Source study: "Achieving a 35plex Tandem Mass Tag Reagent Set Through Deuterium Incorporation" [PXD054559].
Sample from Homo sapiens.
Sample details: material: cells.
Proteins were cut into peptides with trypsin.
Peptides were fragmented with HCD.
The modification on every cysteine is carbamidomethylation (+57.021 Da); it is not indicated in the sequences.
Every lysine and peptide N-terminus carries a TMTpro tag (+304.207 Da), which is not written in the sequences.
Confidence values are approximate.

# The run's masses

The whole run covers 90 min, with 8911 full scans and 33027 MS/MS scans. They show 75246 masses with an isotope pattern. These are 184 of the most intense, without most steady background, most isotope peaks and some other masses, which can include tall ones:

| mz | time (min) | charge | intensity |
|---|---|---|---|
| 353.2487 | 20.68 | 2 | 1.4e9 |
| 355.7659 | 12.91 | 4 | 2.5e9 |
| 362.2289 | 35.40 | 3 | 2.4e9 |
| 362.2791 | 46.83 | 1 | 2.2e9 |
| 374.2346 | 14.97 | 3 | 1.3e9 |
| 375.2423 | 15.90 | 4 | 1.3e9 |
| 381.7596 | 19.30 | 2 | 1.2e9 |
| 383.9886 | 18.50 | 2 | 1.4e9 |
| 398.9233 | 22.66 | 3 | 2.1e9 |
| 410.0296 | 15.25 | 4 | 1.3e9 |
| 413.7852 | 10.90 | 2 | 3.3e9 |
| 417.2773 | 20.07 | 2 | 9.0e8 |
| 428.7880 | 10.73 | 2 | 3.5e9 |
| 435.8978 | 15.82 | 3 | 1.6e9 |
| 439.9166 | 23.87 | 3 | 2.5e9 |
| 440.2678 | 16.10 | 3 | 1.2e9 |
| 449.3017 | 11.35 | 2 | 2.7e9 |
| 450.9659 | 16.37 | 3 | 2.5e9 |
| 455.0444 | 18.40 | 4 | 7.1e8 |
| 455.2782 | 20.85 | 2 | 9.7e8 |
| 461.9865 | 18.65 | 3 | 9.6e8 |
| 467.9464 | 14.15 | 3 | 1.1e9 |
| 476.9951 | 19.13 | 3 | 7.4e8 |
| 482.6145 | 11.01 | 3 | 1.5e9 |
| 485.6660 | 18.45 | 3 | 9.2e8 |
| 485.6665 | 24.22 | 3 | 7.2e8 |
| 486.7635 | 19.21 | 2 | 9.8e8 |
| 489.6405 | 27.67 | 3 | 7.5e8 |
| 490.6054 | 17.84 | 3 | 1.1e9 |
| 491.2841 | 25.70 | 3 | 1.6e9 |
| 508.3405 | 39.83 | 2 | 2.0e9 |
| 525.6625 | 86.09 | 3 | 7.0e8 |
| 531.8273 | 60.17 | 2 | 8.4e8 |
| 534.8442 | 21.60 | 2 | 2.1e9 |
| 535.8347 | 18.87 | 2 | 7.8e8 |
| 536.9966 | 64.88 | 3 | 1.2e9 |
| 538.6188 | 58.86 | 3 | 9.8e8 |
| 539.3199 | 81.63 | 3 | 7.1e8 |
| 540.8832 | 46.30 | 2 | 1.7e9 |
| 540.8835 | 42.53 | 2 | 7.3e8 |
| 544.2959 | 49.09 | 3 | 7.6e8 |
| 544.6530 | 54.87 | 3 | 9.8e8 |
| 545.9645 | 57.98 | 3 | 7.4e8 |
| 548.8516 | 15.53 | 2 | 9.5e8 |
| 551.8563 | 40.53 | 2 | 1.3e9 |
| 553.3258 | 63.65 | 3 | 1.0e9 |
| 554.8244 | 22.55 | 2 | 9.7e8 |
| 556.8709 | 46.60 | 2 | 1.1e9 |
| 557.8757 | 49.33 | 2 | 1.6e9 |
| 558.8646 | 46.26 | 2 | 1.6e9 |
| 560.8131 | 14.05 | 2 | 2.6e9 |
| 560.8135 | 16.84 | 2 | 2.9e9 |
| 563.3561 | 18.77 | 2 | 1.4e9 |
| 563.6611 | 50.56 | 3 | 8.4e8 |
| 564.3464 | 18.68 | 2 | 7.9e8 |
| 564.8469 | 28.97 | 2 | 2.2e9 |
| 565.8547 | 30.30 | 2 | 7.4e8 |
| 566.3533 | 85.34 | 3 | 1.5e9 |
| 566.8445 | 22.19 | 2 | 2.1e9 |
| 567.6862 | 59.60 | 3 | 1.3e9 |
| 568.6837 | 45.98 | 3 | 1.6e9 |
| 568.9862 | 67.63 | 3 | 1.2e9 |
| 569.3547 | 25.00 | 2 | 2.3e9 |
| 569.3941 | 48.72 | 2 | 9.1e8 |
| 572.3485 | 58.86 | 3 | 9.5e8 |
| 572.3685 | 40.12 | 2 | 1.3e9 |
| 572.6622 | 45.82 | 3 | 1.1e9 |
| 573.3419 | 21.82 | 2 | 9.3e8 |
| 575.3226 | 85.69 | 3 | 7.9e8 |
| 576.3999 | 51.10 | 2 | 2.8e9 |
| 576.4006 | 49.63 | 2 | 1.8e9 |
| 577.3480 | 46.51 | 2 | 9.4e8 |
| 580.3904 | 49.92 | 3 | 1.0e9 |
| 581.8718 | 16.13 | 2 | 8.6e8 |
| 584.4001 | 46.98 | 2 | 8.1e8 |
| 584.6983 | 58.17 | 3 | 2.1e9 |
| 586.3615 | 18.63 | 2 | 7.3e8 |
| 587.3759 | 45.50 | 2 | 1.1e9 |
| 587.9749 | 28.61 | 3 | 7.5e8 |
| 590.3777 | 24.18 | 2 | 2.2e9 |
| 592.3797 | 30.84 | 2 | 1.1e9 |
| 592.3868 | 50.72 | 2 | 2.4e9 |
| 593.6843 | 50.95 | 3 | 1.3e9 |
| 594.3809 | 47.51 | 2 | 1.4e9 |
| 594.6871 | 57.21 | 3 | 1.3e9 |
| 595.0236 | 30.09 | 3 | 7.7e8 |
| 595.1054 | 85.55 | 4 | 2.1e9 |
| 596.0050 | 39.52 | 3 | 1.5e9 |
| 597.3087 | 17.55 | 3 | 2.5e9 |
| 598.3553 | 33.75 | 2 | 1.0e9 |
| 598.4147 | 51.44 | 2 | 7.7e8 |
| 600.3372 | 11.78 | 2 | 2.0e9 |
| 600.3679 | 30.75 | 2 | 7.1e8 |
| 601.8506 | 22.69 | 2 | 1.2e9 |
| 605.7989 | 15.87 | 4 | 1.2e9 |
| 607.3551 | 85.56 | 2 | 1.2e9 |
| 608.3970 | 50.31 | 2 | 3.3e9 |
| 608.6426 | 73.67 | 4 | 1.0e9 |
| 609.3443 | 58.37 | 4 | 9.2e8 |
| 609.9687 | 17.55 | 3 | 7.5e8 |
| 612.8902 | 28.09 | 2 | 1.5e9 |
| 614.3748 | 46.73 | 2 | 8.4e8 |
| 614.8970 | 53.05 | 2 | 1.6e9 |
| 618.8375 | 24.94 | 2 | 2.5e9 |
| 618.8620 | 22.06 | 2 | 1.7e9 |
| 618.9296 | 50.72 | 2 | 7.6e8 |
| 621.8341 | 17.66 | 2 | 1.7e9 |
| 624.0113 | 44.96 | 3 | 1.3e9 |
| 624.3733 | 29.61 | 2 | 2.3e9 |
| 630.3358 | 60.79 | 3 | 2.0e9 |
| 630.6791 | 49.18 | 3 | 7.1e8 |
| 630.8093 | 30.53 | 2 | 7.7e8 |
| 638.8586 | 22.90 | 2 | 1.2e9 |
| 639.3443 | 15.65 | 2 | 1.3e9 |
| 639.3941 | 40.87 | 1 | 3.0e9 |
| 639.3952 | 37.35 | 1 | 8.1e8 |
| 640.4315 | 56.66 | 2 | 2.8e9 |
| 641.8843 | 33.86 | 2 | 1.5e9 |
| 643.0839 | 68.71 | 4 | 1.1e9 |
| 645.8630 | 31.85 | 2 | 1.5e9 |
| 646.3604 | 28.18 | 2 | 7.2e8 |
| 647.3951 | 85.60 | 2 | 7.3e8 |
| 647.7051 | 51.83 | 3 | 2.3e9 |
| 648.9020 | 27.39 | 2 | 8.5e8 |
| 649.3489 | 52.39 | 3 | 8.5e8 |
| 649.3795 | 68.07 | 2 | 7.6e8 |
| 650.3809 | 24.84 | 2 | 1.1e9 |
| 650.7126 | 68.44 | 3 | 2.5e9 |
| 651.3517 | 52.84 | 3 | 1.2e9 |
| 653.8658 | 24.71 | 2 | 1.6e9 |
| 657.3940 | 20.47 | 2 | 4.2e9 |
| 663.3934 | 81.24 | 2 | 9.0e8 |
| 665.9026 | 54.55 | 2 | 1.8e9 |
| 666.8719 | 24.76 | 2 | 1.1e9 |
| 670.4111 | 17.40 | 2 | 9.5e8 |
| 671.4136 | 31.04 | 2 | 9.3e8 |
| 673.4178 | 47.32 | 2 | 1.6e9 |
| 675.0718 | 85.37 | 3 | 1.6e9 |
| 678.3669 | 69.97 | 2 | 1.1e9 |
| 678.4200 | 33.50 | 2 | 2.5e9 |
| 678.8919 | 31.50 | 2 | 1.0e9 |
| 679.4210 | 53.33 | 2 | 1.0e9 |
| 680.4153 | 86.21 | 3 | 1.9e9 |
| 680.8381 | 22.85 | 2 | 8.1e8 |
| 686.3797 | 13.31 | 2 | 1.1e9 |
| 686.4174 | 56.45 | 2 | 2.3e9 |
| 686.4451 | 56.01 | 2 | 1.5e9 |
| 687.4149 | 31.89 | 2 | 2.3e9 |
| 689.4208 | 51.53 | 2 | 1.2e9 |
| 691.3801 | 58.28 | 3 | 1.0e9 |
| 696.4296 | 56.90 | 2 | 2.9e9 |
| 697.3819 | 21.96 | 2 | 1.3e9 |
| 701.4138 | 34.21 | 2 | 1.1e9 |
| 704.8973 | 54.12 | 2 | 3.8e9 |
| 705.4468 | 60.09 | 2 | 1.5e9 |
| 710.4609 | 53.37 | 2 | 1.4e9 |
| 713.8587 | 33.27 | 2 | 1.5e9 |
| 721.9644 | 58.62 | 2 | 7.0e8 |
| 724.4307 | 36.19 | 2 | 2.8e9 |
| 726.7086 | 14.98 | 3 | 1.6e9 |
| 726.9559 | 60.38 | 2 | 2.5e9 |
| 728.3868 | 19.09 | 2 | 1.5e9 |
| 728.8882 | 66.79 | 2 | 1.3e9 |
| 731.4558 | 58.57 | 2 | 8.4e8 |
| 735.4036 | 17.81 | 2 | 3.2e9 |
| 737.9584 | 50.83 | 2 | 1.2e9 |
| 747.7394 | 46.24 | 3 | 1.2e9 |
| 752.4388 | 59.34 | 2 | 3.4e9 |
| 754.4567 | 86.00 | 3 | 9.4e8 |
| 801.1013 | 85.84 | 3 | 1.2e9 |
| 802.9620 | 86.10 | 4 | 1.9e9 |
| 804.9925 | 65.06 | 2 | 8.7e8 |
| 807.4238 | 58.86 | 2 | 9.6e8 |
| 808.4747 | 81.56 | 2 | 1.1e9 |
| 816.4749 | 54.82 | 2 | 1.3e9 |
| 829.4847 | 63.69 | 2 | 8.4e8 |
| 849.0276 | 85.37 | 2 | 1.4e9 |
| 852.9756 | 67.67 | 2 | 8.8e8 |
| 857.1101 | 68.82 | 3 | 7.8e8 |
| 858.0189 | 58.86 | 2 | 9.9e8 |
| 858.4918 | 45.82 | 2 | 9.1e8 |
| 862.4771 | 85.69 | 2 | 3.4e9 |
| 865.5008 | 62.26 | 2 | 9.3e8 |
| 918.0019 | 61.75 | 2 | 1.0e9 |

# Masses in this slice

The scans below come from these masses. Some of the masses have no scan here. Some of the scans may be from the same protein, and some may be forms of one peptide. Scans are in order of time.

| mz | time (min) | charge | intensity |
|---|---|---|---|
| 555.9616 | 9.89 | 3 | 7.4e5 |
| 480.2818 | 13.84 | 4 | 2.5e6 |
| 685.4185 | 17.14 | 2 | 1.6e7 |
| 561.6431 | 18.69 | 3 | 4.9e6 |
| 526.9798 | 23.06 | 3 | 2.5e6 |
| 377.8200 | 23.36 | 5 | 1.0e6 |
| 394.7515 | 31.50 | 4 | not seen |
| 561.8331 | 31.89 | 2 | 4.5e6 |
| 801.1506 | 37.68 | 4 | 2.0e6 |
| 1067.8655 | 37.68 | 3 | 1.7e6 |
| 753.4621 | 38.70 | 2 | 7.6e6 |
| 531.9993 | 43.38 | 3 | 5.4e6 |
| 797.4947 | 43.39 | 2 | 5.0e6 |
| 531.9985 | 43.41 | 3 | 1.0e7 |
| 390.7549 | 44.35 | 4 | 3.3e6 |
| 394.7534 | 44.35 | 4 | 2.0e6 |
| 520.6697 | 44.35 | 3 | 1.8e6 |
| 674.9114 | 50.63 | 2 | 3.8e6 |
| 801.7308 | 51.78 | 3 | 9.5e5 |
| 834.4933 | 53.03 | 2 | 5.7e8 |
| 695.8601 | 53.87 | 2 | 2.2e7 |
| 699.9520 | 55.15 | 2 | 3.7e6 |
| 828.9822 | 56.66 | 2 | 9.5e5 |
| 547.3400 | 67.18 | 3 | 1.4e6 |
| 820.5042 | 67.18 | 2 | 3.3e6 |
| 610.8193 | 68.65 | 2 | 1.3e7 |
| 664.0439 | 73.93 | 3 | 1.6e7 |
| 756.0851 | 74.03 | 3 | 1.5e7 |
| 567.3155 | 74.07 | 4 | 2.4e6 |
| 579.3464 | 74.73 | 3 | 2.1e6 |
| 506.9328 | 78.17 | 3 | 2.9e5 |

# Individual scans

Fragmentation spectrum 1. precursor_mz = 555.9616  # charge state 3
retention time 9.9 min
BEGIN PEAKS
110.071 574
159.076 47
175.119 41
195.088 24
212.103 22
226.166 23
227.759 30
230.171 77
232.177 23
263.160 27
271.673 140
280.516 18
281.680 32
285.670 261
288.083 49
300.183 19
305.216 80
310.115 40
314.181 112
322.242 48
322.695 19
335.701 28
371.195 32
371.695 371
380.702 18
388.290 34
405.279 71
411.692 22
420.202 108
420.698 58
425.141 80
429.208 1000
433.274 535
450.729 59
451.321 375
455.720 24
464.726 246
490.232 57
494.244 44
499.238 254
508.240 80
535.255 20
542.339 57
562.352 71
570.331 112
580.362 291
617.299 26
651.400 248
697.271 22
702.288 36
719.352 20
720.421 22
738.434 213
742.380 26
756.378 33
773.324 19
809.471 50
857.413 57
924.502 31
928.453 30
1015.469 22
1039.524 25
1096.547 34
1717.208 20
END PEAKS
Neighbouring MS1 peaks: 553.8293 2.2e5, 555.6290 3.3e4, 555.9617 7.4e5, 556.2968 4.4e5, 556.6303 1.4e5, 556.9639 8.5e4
Interpretation: QHGDDASAEK (prob. 99%)
Source protein: Inositol hexakisphosphate kinase 1 (IP6K1, Q92551)
Peak assignments:
mz,ion
110.071,H immonium
159.076,AS internal
195.088,HG internal
226.166,y1²⁺
281.680,y2-H2O²⁺
285.670,b2²⁺
288.083,GDD internal
305.216,whole tag
310.115,HGD internal
314.181,b3²⁺
371.695,b4²⁺
405.279,a1
420.202,b5-H2O²⁺
420.698,b5-NH3²⁺
425.141,HGDD internal
429.208,b5²⁺
433.274,b1
451.321,y1
455.720,b6-H2O²⁺
464.726,b6²⁺
499.238,b7-H2O²⁺
508.240,b7²⁺
542.339,a2
562.352,y2-H2O
570.331,b2
580.362,y2
651.400,y3
720.421,y4-H2O
738.434,y4
742.380,b4
809.471,y5
857.413,b5
924.502,y6
928.453,b6
1015.469,b7
1039.524,y7
1096.547,y8

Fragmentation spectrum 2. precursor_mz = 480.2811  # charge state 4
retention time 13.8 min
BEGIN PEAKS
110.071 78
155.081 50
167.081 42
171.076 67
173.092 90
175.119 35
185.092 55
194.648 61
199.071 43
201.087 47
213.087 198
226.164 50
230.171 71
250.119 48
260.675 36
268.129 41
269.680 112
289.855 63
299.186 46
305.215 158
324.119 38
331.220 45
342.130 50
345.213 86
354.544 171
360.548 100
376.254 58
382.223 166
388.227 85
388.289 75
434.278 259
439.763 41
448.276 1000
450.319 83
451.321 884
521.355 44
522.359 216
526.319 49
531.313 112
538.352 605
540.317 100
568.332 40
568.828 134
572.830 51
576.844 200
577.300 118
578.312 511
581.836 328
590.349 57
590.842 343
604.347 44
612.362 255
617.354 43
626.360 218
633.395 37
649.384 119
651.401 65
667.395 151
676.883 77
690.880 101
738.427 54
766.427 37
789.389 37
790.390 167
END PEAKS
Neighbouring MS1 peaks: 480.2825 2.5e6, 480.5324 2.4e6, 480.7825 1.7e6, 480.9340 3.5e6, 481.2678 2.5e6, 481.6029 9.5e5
Interpretation: ISRPHPSTAESK (prob. 99%)
Source protein: La-related protein 4 (LARP4, Q71RC2)
Peak assignments:
mz,ion
110.071,H immonium
155.081,TA-H2O internal
167.081,PS-H2O internal
173.092,TA internal
185.092,PS internal
201.087,AE internal
226.164,y1²⁺
260.675,y2-H2O²⁺
269.680,y2²⁺
299.186,b5³⁺
305.215,whole tag
331.220,b3²⁺
360.548,b7³⁺
439.763,b5-NH3²⁺
448.276,b5²⁺
451.321,y1
531.313,b7-H2O²⁺
538.352,y2
540.317,b7²⁺
581.836,b8-H2O²⁺
590.842,b8²⁺
617.354,b9-H2O²⁺
626.360,b9²⁺
649.384,y3-H2O
667.395,y3
690.880,b10²⁺
738.427,y4

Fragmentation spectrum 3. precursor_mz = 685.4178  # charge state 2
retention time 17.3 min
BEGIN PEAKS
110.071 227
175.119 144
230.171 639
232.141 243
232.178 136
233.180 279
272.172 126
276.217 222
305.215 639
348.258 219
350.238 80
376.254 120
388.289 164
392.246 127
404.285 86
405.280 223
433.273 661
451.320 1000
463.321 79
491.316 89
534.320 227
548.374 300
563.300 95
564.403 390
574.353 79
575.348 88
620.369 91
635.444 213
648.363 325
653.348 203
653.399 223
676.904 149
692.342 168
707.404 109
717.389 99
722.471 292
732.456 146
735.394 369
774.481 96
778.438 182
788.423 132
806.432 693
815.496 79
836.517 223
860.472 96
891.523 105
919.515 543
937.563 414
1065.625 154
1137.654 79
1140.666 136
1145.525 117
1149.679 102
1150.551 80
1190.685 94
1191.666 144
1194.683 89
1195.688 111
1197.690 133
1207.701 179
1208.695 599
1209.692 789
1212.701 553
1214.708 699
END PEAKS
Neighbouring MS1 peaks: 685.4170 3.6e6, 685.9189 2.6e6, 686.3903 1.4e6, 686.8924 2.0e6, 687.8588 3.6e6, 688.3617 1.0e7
Interpretation: QTNSALK (prob. 99%)
Source protein: REST corepressor 1 (RCOR1, Q9UKL0)
Peak assignments:
mz,ion
305.215,whole tag
405.280,a1
433.273,b1
451.320,y1
534.320,b2
564.403,y2
620.369,a3
635.444,y3
648.363,b3
676.904,precursor-NH3²⁺
707.404,a4
717.389,b4-H2O
722.471,y4
735.394,b4
778.438,a5
788.423,b5-H2O
806.432,b5
836.517,y5
891.523,a6
919.515,b6
937.563,y6

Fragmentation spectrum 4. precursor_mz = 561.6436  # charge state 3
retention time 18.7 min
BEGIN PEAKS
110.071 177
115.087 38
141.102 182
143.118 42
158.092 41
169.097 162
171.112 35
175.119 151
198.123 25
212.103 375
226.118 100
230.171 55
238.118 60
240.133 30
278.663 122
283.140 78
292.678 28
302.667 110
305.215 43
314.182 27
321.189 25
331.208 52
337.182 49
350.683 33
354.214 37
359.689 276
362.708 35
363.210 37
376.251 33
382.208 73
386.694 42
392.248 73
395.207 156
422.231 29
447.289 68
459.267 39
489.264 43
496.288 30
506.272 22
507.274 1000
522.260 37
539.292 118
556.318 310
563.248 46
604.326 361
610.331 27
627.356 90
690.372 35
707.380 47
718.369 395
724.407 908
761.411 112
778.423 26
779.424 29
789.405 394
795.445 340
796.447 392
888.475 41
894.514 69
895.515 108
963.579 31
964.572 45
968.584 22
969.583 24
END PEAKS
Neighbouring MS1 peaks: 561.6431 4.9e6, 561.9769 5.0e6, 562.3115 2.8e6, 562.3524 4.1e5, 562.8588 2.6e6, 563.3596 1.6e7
Interpretation: SDPNAVAPAPQGVR (prob. 99%)
Source protein: Proline/serine-rich coiled-coil protein 1 (PSRC1, Q6PGN9)
Peak assignments:
mz,ion
141.102,AP-CO internal
143.118,AV-CO internal
158.092,y1-NH3
169.097,AP internal
171.112,AV internal
175.119,y1
198.123,PQ-CO internal
212.103,PN internal
226.118,PQ internal
240.133,APA internal
278.663,y5²⁺
283.140,PNA internal
305.215,whole tag
314.182,y6²⁺
331.208,y3
362.708,y7²⁺
382.208,PNAV internal
392.248,b1
459.267,y4
489.264,b2-H2O
507.274,b2
539.292,y5-NH3
556.318,y5
604.326,b3
610.331,y6-NH3
627.356,y6
690.372,a4
707.380,y7-NH3
718.369,b4
724.407,y7
761.411,a5
778.423,y8-NH3
789.405,b5
795.445,y8
888.475,b6
894.514,y9

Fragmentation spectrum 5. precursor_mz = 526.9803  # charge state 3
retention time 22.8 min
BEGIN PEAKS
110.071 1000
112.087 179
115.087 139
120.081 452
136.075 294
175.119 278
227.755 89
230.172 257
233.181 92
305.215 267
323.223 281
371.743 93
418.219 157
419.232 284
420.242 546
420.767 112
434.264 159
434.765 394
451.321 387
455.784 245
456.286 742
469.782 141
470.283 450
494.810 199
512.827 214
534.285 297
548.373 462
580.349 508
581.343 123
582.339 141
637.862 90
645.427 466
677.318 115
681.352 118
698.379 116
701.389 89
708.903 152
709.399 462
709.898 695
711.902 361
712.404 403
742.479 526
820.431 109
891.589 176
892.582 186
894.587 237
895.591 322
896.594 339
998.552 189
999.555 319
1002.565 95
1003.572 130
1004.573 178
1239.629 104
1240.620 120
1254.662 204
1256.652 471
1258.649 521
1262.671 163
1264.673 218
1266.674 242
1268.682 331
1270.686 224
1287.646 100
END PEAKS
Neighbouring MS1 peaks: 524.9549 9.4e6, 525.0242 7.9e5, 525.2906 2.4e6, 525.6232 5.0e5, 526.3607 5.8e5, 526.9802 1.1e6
Interpretation: N(deam)NFRPPPK (prob. 99%)
Source protein: Dimethyladenosine transferase (DIMT1, Q9UNQ2)
Peak assignments:
mz,ion
112.087,R-NH3 immonium
120.081,F immonium
305.215,whole tag
371.743,y4²⁺
418.219,NFR internal
419.232,b4²⁺
420.242,b1
451.321,y1
534.285,b2
548.373,y2
580.349,y7²⁺
645.427,y3
681.352,b3
742.479,y4
820.431,b4-NH3

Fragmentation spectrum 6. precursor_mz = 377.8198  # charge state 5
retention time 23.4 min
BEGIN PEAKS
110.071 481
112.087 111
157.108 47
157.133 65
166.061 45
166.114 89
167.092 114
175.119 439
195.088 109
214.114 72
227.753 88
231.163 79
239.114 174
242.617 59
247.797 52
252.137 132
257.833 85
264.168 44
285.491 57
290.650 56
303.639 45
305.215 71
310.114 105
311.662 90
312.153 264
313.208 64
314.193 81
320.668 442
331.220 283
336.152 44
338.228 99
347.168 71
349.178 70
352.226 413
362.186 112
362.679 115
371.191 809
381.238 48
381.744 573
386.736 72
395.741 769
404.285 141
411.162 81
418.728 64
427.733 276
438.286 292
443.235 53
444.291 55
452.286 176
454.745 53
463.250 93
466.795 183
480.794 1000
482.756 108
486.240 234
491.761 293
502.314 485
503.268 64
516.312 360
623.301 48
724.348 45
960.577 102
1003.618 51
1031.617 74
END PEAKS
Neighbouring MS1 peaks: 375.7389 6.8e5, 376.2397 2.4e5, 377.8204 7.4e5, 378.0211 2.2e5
Interpretation: RLESLGALTHGDRR (prob. 99%)
Source protein: Protein strawberry notch homolog 1 (SBNO1, A3KN83) (or a close relative)
Peak assignments:
mz,ion
110.071,H immonium
112.087,R-NH3 immonium
157.108,y1-H2O
166.114,y2²⁺
167.092,HG-CO internal
175.119,y1
195.088,HG internal
214.114,y5³⁺
231.163,b1²⁺
239.114,TH internal
247.797,y6³⁺
252.137,y4²⁺
285.491,y7³⁺
305.215,whole tag
310.114,HGD internal
311.662,y5-H2O²⁺
312.153,y5-NH3²⁺
313.208,y2-H2O
314.193,y2-NH3
320.668,y5²⁺
331.220,y2
352.226,b3²⁺
362.186,y6-H2O²⁺
362.679,y6-NH3²⁺
371.191,y6²⁺
386.736,b4-H2O²⁺
395.741,b4²⁺
411.162,THGD internal
418.728,y7-H2O²⁺
427.733,y7²⁺
452.286,b5²⁺
463.250,y8²⁺
480.794,b6²⁺
482.756,y9-H2O²⁺
486.240,y4-NH3
491.761,y9²⁺
503.268,y4
516.312,b7²⁺
623.301,y5-NH3
724.348,y6-NH3
960.577,b6
1003.618,a7
1031.617,b7

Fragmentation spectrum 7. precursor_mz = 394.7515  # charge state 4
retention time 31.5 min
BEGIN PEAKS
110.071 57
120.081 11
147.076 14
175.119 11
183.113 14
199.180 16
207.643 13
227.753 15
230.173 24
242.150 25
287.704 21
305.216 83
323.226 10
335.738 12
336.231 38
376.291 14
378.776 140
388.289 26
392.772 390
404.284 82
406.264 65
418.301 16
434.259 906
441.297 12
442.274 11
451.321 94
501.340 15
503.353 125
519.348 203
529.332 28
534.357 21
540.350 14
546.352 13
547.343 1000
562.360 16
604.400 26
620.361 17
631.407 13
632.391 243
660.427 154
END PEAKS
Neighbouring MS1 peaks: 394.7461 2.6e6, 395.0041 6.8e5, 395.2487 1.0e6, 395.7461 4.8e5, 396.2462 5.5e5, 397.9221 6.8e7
Interpretation: IRPLPPM(ox)K (prob. 90%)
Source protein: Large ribosomal subunit protein uL2m (MRPL2, Q5T653)
Peak assignments:
mz,ion
287.704,b2²⁺
305.216,whole tag
336.231,b3²⁺
392.772,b4²⁺
418.301,b1
441.297,b5²⁺
451.321,y1
534.357,y2-CH4SO
631.407,y3-CH4SO

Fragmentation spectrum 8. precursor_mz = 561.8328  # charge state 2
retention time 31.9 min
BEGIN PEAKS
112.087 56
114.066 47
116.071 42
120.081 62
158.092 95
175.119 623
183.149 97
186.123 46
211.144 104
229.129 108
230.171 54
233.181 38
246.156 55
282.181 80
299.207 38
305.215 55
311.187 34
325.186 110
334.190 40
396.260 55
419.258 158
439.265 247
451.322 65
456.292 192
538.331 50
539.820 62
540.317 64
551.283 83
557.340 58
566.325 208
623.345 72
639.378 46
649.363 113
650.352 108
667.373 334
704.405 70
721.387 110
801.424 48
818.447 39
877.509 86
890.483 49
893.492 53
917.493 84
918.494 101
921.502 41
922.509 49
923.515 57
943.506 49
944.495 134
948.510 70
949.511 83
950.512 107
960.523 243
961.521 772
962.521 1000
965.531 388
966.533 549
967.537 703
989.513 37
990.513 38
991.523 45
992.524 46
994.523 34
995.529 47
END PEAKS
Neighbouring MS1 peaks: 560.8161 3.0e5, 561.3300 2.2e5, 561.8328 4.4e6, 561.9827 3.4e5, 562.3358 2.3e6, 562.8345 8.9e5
Interpretation: NFTPLAR (prob. 98%)
Source protein: 3-ketoacyl-CoA thiolase, mitochondrial (ACAA2, P42765) (or a close relative)
Peak assignments:
mz,ion
112.087,R-NH3 immonium
120.081,F immonium
158.092,y1-NH3
175.119,y1
229.129,y2-NH3
246.156,y2
282.181,PLA internal
305.215,whole tag
419.258,b1
439.265,y4-NH3
456.292,y4
538.331,a2
540.317,y5-NH3
557.340,y5
566.325,b2
639.378,a3
649.363,b3-H2O
650.352,b3-NH3
667.373,b3
704.405,y6
877.509,b5

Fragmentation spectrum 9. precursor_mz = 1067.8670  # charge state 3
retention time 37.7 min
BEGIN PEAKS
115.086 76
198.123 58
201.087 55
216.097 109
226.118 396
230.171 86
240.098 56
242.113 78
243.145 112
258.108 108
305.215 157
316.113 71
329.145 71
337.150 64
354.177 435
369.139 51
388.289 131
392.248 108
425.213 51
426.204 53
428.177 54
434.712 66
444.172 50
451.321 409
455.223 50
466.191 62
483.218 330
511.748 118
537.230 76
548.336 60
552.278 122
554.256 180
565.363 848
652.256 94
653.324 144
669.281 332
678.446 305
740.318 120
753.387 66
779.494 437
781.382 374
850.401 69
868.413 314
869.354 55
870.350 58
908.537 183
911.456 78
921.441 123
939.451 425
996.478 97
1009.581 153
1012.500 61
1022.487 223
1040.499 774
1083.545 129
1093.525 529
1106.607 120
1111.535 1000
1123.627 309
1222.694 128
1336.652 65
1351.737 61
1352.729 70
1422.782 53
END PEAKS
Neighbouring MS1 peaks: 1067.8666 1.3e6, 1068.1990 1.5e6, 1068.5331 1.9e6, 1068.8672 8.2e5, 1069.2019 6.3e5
Interpretation: SCTQSATAPQQEADAEVNTETLNK (prob. 99%)
Source protein: MYND-type zinc finger-containing chromatin reader ZMYND8 (ZMYND8, Q9ULU4)
Peak assignments:
mz,ion
198.123,PQ-CO internal
201.087,EA internal
216.097,QS internal
226.118,PQ internal
240.098,QE-H2O internal
258.108,QE internal
305.215,whole tag
316.113,EAD internal
329.145,QEA internal
354.177,PQQ internal
392.248,b1
425.213,APQQ internal
444.172,QEAD internal
451.321,y1
483.218,PQQE internal
548.336,y2-NH3
552.278,b2
554.256,PQQEA internal
565.363,y2
653.324,b3
669.281,PQQEAD internal
678.446,y3
753.387,a4
779.494,y4
781.382,b4
850.401,b5-H2O
868.413,b5
908.537,y5
911.456,a6
921.441,b6-H2O
939.451,b6
1009.581,y6
1012.500,a7
1022.487,b7-H2O
1040.499,b7
1083.545,a8
1093.525,b8-H2O
1106.607,y7-NH3
1111.535,b8
1123.627,y7
1222.694,y8
1336.652,b10
1351.737,y9
1352.729,y9 M+1
1422.782,y10

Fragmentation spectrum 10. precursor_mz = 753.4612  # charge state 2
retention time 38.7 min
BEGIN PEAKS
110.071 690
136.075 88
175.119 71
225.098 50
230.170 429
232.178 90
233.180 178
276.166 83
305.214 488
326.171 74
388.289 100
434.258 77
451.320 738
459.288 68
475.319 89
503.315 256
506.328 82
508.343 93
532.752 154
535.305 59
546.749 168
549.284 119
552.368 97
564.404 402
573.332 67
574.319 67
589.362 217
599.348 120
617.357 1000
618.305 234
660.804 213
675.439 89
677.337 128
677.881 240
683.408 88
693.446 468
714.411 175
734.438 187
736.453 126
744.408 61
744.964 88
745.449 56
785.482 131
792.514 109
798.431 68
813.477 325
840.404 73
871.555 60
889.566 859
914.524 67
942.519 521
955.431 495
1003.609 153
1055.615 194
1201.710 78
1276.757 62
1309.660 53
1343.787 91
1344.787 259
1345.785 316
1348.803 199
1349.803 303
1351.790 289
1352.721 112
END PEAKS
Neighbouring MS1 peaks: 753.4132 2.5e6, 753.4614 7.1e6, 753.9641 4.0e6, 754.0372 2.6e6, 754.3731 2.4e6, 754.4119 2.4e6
Interpretation: PTNPVEIK (prob. 99%)
Source protein: MYND-type zinc finger-containing chromatin reader ZMYND8 (ZMYND8, Q9ULU4)
Peak assignments:
mz,ion
305.214,whole tag
326.171,PVE internal
451.320,y1
475.319,a2
503.315,b2
564.404,y2
589.362,a3
599.348,b3-H2O
617.357,b3
675.439,y3-H2O
693.446,y3
714.411,b4
785.482,a5
792.514,y4
813.477,b5
871.555,y5-H2O
889.566,y5
914.524,a6
942.519,b6
1003.609,y6
1055.615,b7

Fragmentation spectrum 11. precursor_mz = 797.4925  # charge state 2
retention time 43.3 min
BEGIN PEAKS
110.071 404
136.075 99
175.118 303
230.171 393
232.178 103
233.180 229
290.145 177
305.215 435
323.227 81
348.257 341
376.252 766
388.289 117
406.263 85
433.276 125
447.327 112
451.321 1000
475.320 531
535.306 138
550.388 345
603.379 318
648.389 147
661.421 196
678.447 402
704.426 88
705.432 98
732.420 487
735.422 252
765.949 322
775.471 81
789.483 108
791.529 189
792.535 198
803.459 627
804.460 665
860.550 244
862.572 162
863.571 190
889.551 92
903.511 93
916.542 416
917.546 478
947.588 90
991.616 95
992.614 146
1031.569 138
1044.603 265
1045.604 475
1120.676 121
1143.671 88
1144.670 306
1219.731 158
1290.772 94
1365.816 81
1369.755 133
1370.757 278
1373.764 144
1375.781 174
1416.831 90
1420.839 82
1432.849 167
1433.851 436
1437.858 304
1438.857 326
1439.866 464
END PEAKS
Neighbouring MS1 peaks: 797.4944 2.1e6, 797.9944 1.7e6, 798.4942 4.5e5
Interpretation: AVQEAIQVK (prob. 99%)
Source protein: Serine/threonine-protein kinase SMG1 (SMG1, Q96Q15)
Peak assignments:
mz,ion
305.215,whole tag
348.257,a1
376.252,b1
447.327,a2
451.321,y1
475.320,b2
550.388,y2
603.379,b3
661.421,y3-NH3
678.447,y3
704.426,a4
732.420,b4
791.529,y4
803.459,b5
862.572,y5
916.542,b6
917.546,b6 M+1
991.616,y6
1044.603,b7
1143.671,b8

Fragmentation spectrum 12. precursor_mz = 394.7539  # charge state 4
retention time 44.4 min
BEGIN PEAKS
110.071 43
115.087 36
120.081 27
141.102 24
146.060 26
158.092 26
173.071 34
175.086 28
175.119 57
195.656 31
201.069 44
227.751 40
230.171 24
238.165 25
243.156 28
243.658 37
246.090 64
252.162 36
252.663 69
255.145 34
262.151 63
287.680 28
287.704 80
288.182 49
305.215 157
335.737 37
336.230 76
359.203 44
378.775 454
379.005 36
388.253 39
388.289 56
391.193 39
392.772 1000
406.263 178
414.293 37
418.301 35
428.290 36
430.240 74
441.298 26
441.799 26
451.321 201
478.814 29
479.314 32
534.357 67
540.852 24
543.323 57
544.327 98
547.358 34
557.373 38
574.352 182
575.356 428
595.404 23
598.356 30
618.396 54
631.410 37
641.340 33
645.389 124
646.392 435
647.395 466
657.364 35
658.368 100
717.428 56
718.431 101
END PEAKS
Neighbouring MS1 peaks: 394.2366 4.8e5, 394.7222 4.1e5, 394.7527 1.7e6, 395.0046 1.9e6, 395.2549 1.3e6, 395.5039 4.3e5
Same precursor as scan 7, but 13 min later. Recurring here: that scan's b1, b2²⁺, b3²⁺, b4²⁺, b5²⁺ and y1.
Interpretation: IRPLPPM(ox)K (prob. 99%)
Source protein: Large ribosomal subunit protein uL2m (MRPL2, Q5T653)
Peak assignments:
mz,ion
287.704,b2²⁺
305.215,whole tag
336.230,b3²⁺
392.772,b4²⁺
418.301,b1
441.298,b5²⁺
441.799,b5²⁺ M+1
451.321,y1
534.357,y2-CH4SO
557.373,b2-NH3
598.356,y2
631.410,y3-CH4SO

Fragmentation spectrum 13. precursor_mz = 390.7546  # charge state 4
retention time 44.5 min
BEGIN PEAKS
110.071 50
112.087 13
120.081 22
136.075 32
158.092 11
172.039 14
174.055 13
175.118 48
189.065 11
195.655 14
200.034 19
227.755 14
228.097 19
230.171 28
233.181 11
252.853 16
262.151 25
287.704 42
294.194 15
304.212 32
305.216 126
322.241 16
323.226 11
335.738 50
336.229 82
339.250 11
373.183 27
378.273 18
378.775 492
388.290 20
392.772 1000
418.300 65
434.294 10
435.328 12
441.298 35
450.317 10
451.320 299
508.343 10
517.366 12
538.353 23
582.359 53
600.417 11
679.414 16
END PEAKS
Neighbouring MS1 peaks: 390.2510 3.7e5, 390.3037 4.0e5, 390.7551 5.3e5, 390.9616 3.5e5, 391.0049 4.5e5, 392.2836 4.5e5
Relative to scan 7, the neutral mass is about 15.99 Da lighter. Shared peaks include scan 7's b1, b2²⁺, b3²⁺, b4²⁺, b5²⁺ and y1.
Interpretation: IRPLPPMK (prob. 99%)
Source protein: Large ribosomal subunit protein uL2m (MRPL2, Q5T653)
Peak assignments:
mz,ion
112.087,R-NH3 immonium
287.704,b2²⁺
305.216,whole tag
336.229,b3²⁺
392.772,b4²⁺
418.300,b1
434.294,y1-NH3
441.298,b5²⁺
451.320,y1
582.359,y2
679.414,y3

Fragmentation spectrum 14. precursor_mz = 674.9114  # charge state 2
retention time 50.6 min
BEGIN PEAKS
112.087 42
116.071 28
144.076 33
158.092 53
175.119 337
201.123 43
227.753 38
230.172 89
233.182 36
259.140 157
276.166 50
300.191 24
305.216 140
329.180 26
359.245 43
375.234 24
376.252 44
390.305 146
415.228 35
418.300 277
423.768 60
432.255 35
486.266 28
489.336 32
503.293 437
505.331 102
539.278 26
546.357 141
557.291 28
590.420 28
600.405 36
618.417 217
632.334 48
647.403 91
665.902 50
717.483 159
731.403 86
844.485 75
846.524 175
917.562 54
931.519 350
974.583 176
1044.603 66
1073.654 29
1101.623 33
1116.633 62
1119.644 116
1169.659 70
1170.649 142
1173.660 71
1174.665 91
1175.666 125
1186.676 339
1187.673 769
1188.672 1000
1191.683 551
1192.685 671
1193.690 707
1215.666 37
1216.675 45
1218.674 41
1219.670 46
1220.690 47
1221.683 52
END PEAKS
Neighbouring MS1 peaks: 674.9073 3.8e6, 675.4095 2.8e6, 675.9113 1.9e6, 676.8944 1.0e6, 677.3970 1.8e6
Interpretation: ISLVEAGVTR (prob. 99%)
Source protein: D-ribitol-5-phosphate cytidylyltransferase (CRPPA, A4D126)
Peak assignments:
mz,ion
112.087,R-NH3 immonium
158.092,y1-NH3
175.119,y1
259.140,y2-NH3
276.166,y2
300.191,SLV internal
305.216,whole tag
329.180,AGVT internal
375.234,y3
390.305,a1
415.228,y4-NH3
418.300,b1
432.255,y4
486.266,y5-NH3
503.293,y5
505.331,b2
590.420,a3
600.405,b3-H2O
618.417,b3
632.334,y6
665.902,precursor-H2O²⁺
717.483,b4
731.403,y7
844.485,y8
846.524,b5
917.562,b6
931.519,y9
974.583,b7
1073.654,b8

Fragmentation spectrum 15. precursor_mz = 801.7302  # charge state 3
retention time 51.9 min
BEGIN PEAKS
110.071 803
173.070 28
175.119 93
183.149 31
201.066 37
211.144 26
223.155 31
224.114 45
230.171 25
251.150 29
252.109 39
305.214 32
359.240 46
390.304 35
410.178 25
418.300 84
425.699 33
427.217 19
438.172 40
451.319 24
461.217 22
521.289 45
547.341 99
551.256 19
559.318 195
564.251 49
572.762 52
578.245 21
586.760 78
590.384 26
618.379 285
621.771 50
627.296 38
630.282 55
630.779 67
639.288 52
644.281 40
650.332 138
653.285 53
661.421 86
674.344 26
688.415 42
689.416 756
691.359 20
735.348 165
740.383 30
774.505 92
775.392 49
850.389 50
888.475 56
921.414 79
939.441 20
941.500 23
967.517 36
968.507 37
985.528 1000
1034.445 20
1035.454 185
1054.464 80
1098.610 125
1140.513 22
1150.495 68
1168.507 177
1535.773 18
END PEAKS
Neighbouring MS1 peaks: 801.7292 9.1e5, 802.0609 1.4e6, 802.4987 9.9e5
Interpretation: SEEW(diox)ADNHLPLTDAELAR (prob. 90%)
Source protein: Perilipin-3 (PLIN3, O60664)
Peak assignments:
mz,ion
110.071,H immonium
175.119,y1
183.149,LP-CO internal
211.144,LP internal
223.155,HL-CO internal
224.114,NH-CO internal
251.150,HL internal
252.109,NH internal
305.214,whole tag
359.240,y3
427.217,PLTD internal
438.172,ADNH internal
521.289,b2
559.318,y5
627.296,PLTDAE internal
644.281,b8-H2O²⁺
650.332,b3
653.285,b8²⁺
674.344,y6
775.392,y7
850.389,b4-H2O
888.475,y8
939.441,b5
967.517,y9-H2O
968.507,y9-NH3
985.528,y9
1054.464,b6
1098.610,y10
1140.513,a7
1150.495,b7-H2O
1168.507,b7
1535.773,y14

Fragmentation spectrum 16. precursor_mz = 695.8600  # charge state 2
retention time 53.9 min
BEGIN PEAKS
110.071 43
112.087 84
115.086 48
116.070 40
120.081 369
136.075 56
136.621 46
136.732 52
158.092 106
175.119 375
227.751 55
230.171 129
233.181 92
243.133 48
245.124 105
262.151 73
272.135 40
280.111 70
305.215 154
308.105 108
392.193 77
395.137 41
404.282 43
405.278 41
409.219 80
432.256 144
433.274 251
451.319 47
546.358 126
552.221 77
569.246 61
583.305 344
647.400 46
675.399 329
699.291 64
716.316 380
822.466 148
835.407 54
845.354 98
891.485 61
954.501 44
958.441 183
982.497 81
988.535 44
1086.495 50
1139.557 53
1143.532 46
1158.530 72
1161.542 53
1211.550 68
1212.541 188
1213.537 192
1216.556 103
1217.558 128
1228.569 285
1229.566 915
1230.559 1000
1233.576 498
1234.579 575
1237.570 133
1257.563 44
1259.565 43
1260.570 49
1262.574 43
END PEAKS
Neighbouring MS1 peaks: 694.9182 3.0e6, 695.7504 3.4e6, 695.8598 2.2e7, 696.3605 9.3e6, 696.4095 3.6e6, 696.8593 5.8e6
Interpretation: QLEFCFSR (prob. 99%)
Source protein: La-related protein 4 (LARP4, Q71RC2)
Peak assignments:
mz,ion
112.087,R-NH3 immonium
120.081,F immonium
158.092,y1-NH3
175.119,y1
245.124,y2-NH3
262.151,y2
305.215,whole tag
392.193,y3-NH3
395.137,CFS internal
405.278,a1
409.219,y3
433.274,b1
546.358,b2
552.221,y4-NH3
569.246,y4
647.400,a3
675.399,b3
699.291,y5-NH3
716.316,y5
822.466,b4
845.354,y6
954.501,a5
958.441,y7
982.497,b5

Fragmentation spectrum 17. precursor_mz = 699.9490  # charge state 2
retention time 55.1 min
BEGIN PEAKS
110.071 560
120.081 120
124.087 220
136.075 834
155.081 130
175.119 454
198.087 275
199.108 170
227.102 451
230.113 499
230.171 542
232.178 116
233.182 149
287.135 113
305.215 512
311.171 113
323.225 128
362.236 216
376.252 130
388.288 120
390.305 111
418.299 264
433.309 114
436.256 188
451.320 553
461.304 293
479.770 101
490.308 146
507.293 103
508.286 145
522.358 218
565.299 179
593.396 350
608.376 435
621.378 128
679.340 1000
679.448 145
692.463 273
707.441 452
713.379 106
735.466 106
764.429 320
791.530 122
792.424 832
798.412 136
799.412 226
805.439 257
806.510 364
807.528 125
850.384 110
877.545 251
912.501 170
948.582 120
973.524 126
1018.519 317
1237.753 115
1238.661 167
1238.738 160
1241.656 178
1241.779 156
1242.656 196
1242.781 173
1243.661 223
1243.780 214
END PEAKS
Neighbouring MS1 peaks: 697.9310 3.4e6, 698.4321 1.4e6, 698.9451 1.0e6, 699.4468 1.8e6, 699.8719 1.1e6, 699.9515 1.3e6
Interpretation: GVFVVAAK (prob. 99%)
Source protein: 3-ketoacyl-CoA thiolase, mitochondrial (ACAA2, P42765)
Peak assignments:
mz,ion
120.081,F immonium
305.215,whole tag
362.236,b1
433.309,a2
451.320,y1
461.304,b2
522.358,y2
593.396,y3
608.376,b3
679.448,a4
692.463,y4
707.441,b4
791.530,y5
806.510,b5
877.545,b6
948.582,b7

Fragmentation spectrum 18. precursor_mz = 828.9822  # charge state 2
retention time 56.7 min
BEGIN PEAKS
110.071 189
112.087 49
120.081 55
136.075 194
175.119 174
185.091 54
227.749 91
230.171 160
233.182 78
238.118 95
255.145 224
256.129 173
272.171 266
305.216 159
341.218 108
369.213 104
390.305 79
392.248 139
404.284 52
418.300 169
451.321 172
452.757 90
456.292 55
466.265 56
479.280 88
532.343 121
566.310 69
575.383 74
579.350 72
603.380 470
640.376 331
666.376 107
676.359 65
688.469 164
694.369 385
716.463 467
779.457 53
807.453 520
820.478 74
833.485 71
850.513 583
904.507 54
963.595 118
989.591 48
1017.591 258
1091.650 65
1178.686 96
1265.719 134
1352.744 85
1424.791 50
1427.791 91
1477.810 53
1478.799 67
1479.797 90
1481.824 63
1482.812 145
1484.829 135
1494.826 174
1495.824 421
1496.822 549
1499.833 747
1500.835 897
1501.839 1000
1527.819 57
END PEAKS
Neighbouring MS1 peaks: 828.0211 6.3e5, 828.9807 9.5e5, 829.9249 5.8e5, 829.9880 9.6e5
Interpretation: SSSQLPIPSAIPR (prob. 99%)
Source protein: Proline/serine-rich coiled-coil protein 1 (PSRC1, Q6PGN9)
Peak assignments:
mz,ion
112.087,R-NH3 immonium
175.119,y1
238.118,PSA-H2O internal
255.145,y2-NH3
256.129,PSA internal
272.171,y2
305.216,whole tag
369.213,IPSA internal
392.248,b1
456.292,y4
466.265,PIPSA internal
479.280,b2
566.310,b3
579.350,PIPSAI internal
640.376,y6
666.376,a4
676.359,b4-H2O
694.369,b4
779.457,a5
807.453,b5
820.478,precursor-NH3²⁺
833.485,y8-NH3
850.513,y8
904.507,b6
963.595,y9
989.591,a7
1017.591,b7
1091.650,y10
1178.686,y11
1265.719,y12

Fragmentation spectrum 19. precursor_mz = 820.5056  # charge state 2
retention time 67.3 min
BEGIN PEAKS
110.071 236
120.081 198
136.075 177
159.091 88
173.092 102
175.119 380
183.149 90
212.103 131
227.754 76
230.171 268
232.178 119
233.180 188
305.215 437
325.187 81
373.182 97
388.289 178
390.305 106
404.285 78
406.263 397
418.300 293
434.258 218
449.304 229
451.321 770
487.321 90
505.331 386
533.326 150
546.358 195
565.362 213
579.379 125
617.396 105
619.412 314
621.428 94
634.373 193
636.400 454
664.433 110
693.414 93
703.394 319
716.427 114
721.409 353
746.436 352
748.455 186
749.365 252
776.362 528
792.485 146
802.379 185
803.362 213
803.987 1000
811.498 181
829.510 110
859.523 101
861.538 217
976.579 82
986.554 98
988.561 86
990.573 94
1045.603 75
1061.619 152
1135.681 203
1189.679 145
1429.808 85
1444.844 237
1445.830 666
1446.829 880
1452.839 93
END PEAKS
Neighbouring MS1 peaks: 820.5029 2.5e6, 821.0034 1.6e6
Interpretation: TVPNIFVNK (prob. 99%)
Source protein: Thioredoxin reductase 3 (TXNRD3, Q86VQ6)
Peak assignments:
mz,ion
120.081,F immonium
305.215,whole tag
325.187,PNI internal
406.263,b1
451.321,y1
487.321,b2-H2O
505.331,b2
565.362,y2
664.433,y3
716.427,b4
811.498,y4
829.510,b5
976.579,b6
1135.681,y7

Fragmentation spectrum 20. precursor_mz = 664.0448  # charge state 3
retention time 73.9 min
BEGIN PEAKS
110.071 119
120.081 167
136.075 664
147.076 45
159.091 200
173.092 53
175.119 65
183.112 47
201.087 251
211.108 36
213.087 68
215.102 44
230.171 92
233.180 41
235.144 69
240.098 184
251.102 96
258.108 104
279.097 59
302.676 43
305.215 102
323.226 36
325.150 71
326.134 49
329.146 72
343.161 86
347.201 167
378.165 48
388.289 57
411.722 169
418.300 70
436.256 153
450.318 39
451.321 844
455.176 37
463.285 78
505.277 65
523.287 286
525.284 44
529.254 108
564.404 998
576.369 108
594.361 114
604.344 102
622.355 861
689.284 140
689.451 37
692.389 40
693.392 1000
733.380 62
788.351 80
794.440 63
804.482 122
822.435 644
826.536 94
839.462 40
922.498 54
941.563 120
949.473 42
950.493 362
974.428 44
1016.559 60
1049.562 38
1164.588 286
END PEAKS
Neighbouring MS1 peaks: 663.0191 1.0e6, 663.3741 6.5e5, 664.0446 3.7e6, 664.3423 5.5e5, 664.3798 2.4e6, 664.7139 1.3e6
Interpretation: MSVAEQVDYVIK (prob. 99%)
Source protein: Serine/threonine-protein kinase SMG1 (SMG1, Q96Q15)
Peak assignments:
mz,ion
136.075,Y immonium
173.092,AE-CO internal
201.087,AE internal
215.102,VD internal
240.098,EQ-H2O internal
251.102,DY-CO internal
258.108,EQ internal
279.097,DY internal
305.215,whole tag
329.146,AEQ internal
343.161,QVD internal
378.165,VDY internal
436.256,b1
451.321,y1
505.277,b2-H2O
523.287,b2
564.404,y2
594.361,a3
604.344,b3-H2O
622.355,b3
693.392,b4
794.440,a5
822.435,b5
826.536,y4
922.498,a6
941.563,y5
950.493,b6
1049.562,b7
1164.588,b8

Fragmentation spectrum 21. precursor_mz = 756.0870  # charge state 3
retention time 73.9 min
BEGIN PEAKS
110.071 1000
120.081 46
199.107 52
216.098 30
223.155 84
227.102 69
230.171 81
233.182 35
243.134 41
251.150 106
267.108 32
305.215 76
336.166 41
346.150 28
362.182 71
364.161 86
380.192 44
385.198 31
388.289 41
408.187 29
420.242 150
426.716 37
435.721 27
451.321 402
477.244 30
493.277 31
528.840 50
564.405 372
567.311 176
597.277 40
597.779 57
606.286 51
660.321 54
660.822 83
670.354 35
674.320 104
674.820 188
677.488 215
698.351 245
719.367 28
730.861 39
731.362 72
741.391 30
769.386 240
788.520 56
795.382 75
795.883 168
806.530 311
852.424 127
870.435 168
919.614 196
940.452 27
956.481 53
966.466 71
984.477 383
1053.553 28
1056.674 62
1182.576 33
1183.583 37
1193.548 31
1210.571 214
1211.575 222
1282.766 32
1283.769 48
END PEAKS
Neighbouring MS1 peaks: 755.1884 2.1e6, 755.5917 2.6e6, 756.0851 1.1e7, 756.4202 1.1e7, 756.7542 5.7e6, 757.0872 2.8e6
Interpretation: DFMATNPEHLEILK (prob. 99%)
Source protein: ER degradation-enhancing alpha-mannosidase-like protein 3 (EDEM3, Q9BZQ6)
Peak assignments:
mz,ion
110.071,H immonium
120.081,F immonium
199.107,PE-CO internal
216.098,TN internal
223.155,HL-CO internal
227.102,PE internal
243.134,LE internal
251.150,HL internal
267.108,EH internal
305.215,whole tag
346.150,PEH-H2O internal
362.182,EHL-H2O internal
364.161,PEH internal
380.192,EHL internal
420.242,b1
451.321,y1
477.244,PEHL internal
493.277,HLEI internal
528.840,y6²⁺
564.405,y2
567.311,b2
606.286,PEHLE internal
670.354,a3
674.320,b9²⁺
677.488,y3
698.351,b3
719.367,PEHLEI internal
730.861,b10²⁺
741.391,a4
769.386,b4
788.520,y4-H2O
795.382,b11²⁺
806.530,y4
852.424,b5-H2O
870.435,b5
919.614,y5
956.481,a6
966.466,b6-H2O
984.477,b6
1056.674,y6
1182.576,a8
1183.583,a8 M+1
1193.548,b8-NH3
1210.571,b8
1211.575,b8 M+1
1282.766,y8
1283.769,y8 M+1

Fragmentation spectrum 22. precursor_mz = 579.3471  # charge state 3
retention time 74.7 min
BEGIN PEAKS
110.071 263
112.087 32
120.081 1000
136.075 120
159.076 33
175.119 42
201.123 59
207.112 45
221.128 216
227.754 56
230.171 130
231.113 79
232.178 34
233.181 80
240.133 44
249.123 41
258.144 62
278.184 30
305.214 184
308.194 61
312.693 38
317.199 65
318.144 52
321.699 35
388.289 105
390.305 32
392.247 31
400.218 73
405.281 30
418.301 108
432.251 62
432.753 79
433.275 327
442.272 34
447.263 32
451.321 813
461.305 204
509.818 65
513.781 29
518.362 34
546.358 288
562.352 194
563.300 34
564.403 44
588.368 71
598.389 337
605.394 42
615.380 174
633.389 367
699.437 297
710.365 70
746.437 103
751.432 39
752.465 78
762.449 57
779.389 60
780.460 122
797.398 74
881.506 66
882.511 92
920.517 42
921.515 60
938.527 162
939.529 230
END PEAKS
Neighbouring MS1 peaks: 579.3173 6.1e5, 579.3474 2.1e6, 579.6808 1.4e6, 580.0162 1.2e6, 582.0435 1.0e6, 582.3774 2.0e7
Interpretation: QLSFTGVTFK (prob. 99%)
Source protein: Protein strawberry notch homolog 1 (SBNO1, A3KN83)
Peak assignments:
mz,ion
120.081,F immonium
159.076,TG internal
201.123,LS internal
221.128,FT-CO internal
231.113,FT-H2O internal
240.133,TGV-H2O internal
249.123,FT internal
258.144,TGV internal
305.214,whole tag
405.281,a1
433.275,b1
451.321,y1
518.362,a2
546.358,b2
598.389,y2
605.394,a3
615.380,b3-H2O
633.389,b3
699.437,y3
752.465,a4
762.449,b4-H2O
780.460,b4
881.506,b5
920.517,b6-H2O
938.527,b6

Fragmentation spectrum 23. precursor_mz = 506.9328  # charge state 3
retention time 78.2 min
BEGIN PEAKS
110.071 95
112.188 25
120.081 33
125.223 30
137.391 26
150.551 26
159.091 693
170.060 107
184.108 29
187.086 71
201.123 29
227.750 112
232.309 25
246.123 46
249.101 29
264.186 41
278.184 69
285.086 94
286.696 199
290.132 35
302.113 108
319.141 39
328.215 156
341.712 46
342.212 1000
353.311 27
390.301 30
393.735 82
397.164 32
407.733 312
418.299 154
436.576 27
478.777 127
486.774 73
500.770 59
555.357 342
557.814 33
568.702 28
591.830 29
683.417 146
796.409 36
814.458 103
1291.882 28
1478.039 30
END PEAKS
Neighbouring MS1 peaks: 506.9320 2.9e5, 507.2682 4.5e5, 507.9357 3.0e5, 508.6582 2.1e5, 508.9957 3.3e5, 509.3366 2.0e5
Interpretation: LHQMWLSWN (prob. 99%)
Source protein: Perilipin-3 (PLIN3, O60664)
Peak assignments:
mz,ion
110.071,H immonium
159.091,W immonium
201.123,LS internal
278.184,b2²⁺
302.113,y2-NH3
319.141,y2
342.212,b3²⁺
390.301,a1
397.164,HQM internal
407.733,b4²⁺
418.299,b1
500.770,b5²⁺
555.357,b2
591.830,b7-H2O²⁺
683.417,b3
814.458,b4

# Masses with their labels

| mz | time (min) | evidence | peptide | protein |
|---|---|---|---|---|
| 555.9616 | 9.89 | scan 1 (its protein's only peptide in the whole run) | QHGDDASAEK | IP6K1 (rests on one peptide) |
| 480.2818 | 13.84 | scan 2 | ISRPHPSTAESK | LARP4 |
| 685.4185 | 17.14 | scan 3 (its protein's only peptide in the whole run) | QTNSALK | RCOR1 (rests on one peptide) |
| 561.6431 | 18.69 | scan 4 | SDPNAVAPAPQGVR | PSRC1 |
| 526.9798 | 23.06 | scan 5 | N(deam)NFRPPPK | DIMT1 |
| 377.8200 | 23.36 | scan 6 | RLESLGALTHGDRR | SBNO1 (or a close relative) |
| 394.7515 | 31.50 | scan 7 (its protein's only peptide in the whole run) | IRPLPPM(ox)K | MRPL2 (rests on one peptide) |
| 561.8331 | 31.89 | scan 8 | NFTPLAR | ACAA2 (or a close relative) |
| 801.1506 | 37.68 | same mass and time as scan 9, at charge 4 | SCTQSATAPQQEADAEVNTETLNK | ZMYND8 |
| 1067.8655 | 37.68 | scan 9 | SCTQSATAPQQEADAEVNTETLNK | ZMYND8 |
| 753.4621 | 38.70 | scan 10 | PTNPVEIK | ZMYND8 |
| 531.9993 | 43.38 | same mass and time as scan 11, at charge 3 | AVQEAIQVK | SMG1 |
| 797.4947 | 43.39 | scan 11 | AVQEAIQVK | SMG1 |
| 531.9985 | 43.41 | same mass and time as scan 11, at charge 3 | AVQEAIQVK | SMG1 |
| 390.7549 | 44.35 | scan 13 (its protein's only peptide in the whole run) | IRPLPPMK | MRPL2 (rests on one peptide) |
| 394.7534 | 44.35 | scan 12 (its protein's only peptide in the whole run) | IRPLPPM(ox)K | MRPL2 (rests on one peptide) |
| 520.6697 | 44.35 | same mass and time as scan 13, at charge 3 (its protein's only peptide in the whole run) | IRPLPPMK | MRPL2 (rests on one peptide) |
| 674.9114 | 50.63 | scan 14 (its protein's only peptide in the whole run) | ISLVEAGVTR | CRPPA (rests on one peptide) |
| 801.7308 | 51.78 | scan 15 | SEEW(diox)ADNHLPLTDAELAR | PLIN3 |
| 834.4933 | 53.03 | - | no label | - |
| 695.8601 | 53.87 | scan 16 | QLEFCFSR | LARP4 |
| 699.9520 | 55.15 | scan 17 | GVFVVAAK | ACAA2 |
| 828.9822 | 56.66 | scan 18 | SSSQLPIPSAIPR | PSRC1 |
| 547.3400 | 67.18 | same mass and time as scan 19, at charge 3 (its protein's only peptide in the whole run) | TVPNIFVNK | TXNRD3 (rests on one peptide) |
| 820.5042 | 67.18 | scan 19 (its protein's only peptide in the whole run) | TVPNIFVNK | TXNRD3 (rests on one peptide) |
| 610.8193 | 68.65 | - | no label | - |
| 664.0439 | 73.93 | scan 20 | MSVAEQVDYVIK | SMG1 |
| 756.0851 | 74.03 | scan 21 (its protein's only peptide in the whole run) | DFMATNPEHLEILK | EDEM3 (rests on one peptide) |
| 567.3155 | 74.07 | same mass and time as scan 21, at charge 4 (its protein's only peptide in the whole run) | DFMATNPEHLEILK | EDEM3 (rests on one peptide) |
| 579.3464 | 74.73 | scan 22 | QLSFTGVTFK | SBNO1 |
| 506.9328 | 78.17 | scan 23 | LHQMWLSWN | PLIN3 |

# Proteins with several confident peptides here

- Scans 2 and 16: 2 peptides of La-related protein 4 (LARP4, Q71RC2). These scans cover residues 126-133 and 460-471 of its 724 residues.
- Scans 4 and 18: 2 peptides of Proline/serine-rich coiled-coil protein 1 (PSRC1, Q6PGN9). These scans cover residues 50-63 and 273-285 of its 363 residues.
- Scans 6 and 22: 2 peptides of Protein strawberry notch homolog 1 (SBNO1, A3KN83). These scans cover residues 535-544 and 1012-1025 of its 1393 residues. 1 of the peptides could also come from a close relative.
- Scans 8 and 17: 2 peptides of 3-ketoacyl-CoA thiolase, mitochondrial (ACAA2, P42765). These scans cover residues 6-13 and 272-278 of its 397 residues. 1 of the peptides could also come from a close relative.
- Scans 9 and 10: 2 peptides of MYND-type zinc finger-containing chromatin reader ZMYND8 (ZMYND8, Q9ULU4). These scans cover residues 638-645 and 1061-1084 of its 1186 residues.
- Scans 11 and 20: 2 peptides of Serine/threonine-protein kinase SMG1 (SMG1, Q96Q15). These scans cover residues 2548-2556 and 3631-3642 of its 3661 residues.
- Scans 15 and 23: 2 peptides of Perilipin-3 (PLIN3, O60664). These scans cover residues 196-213 and 297-305 of its 434 residues.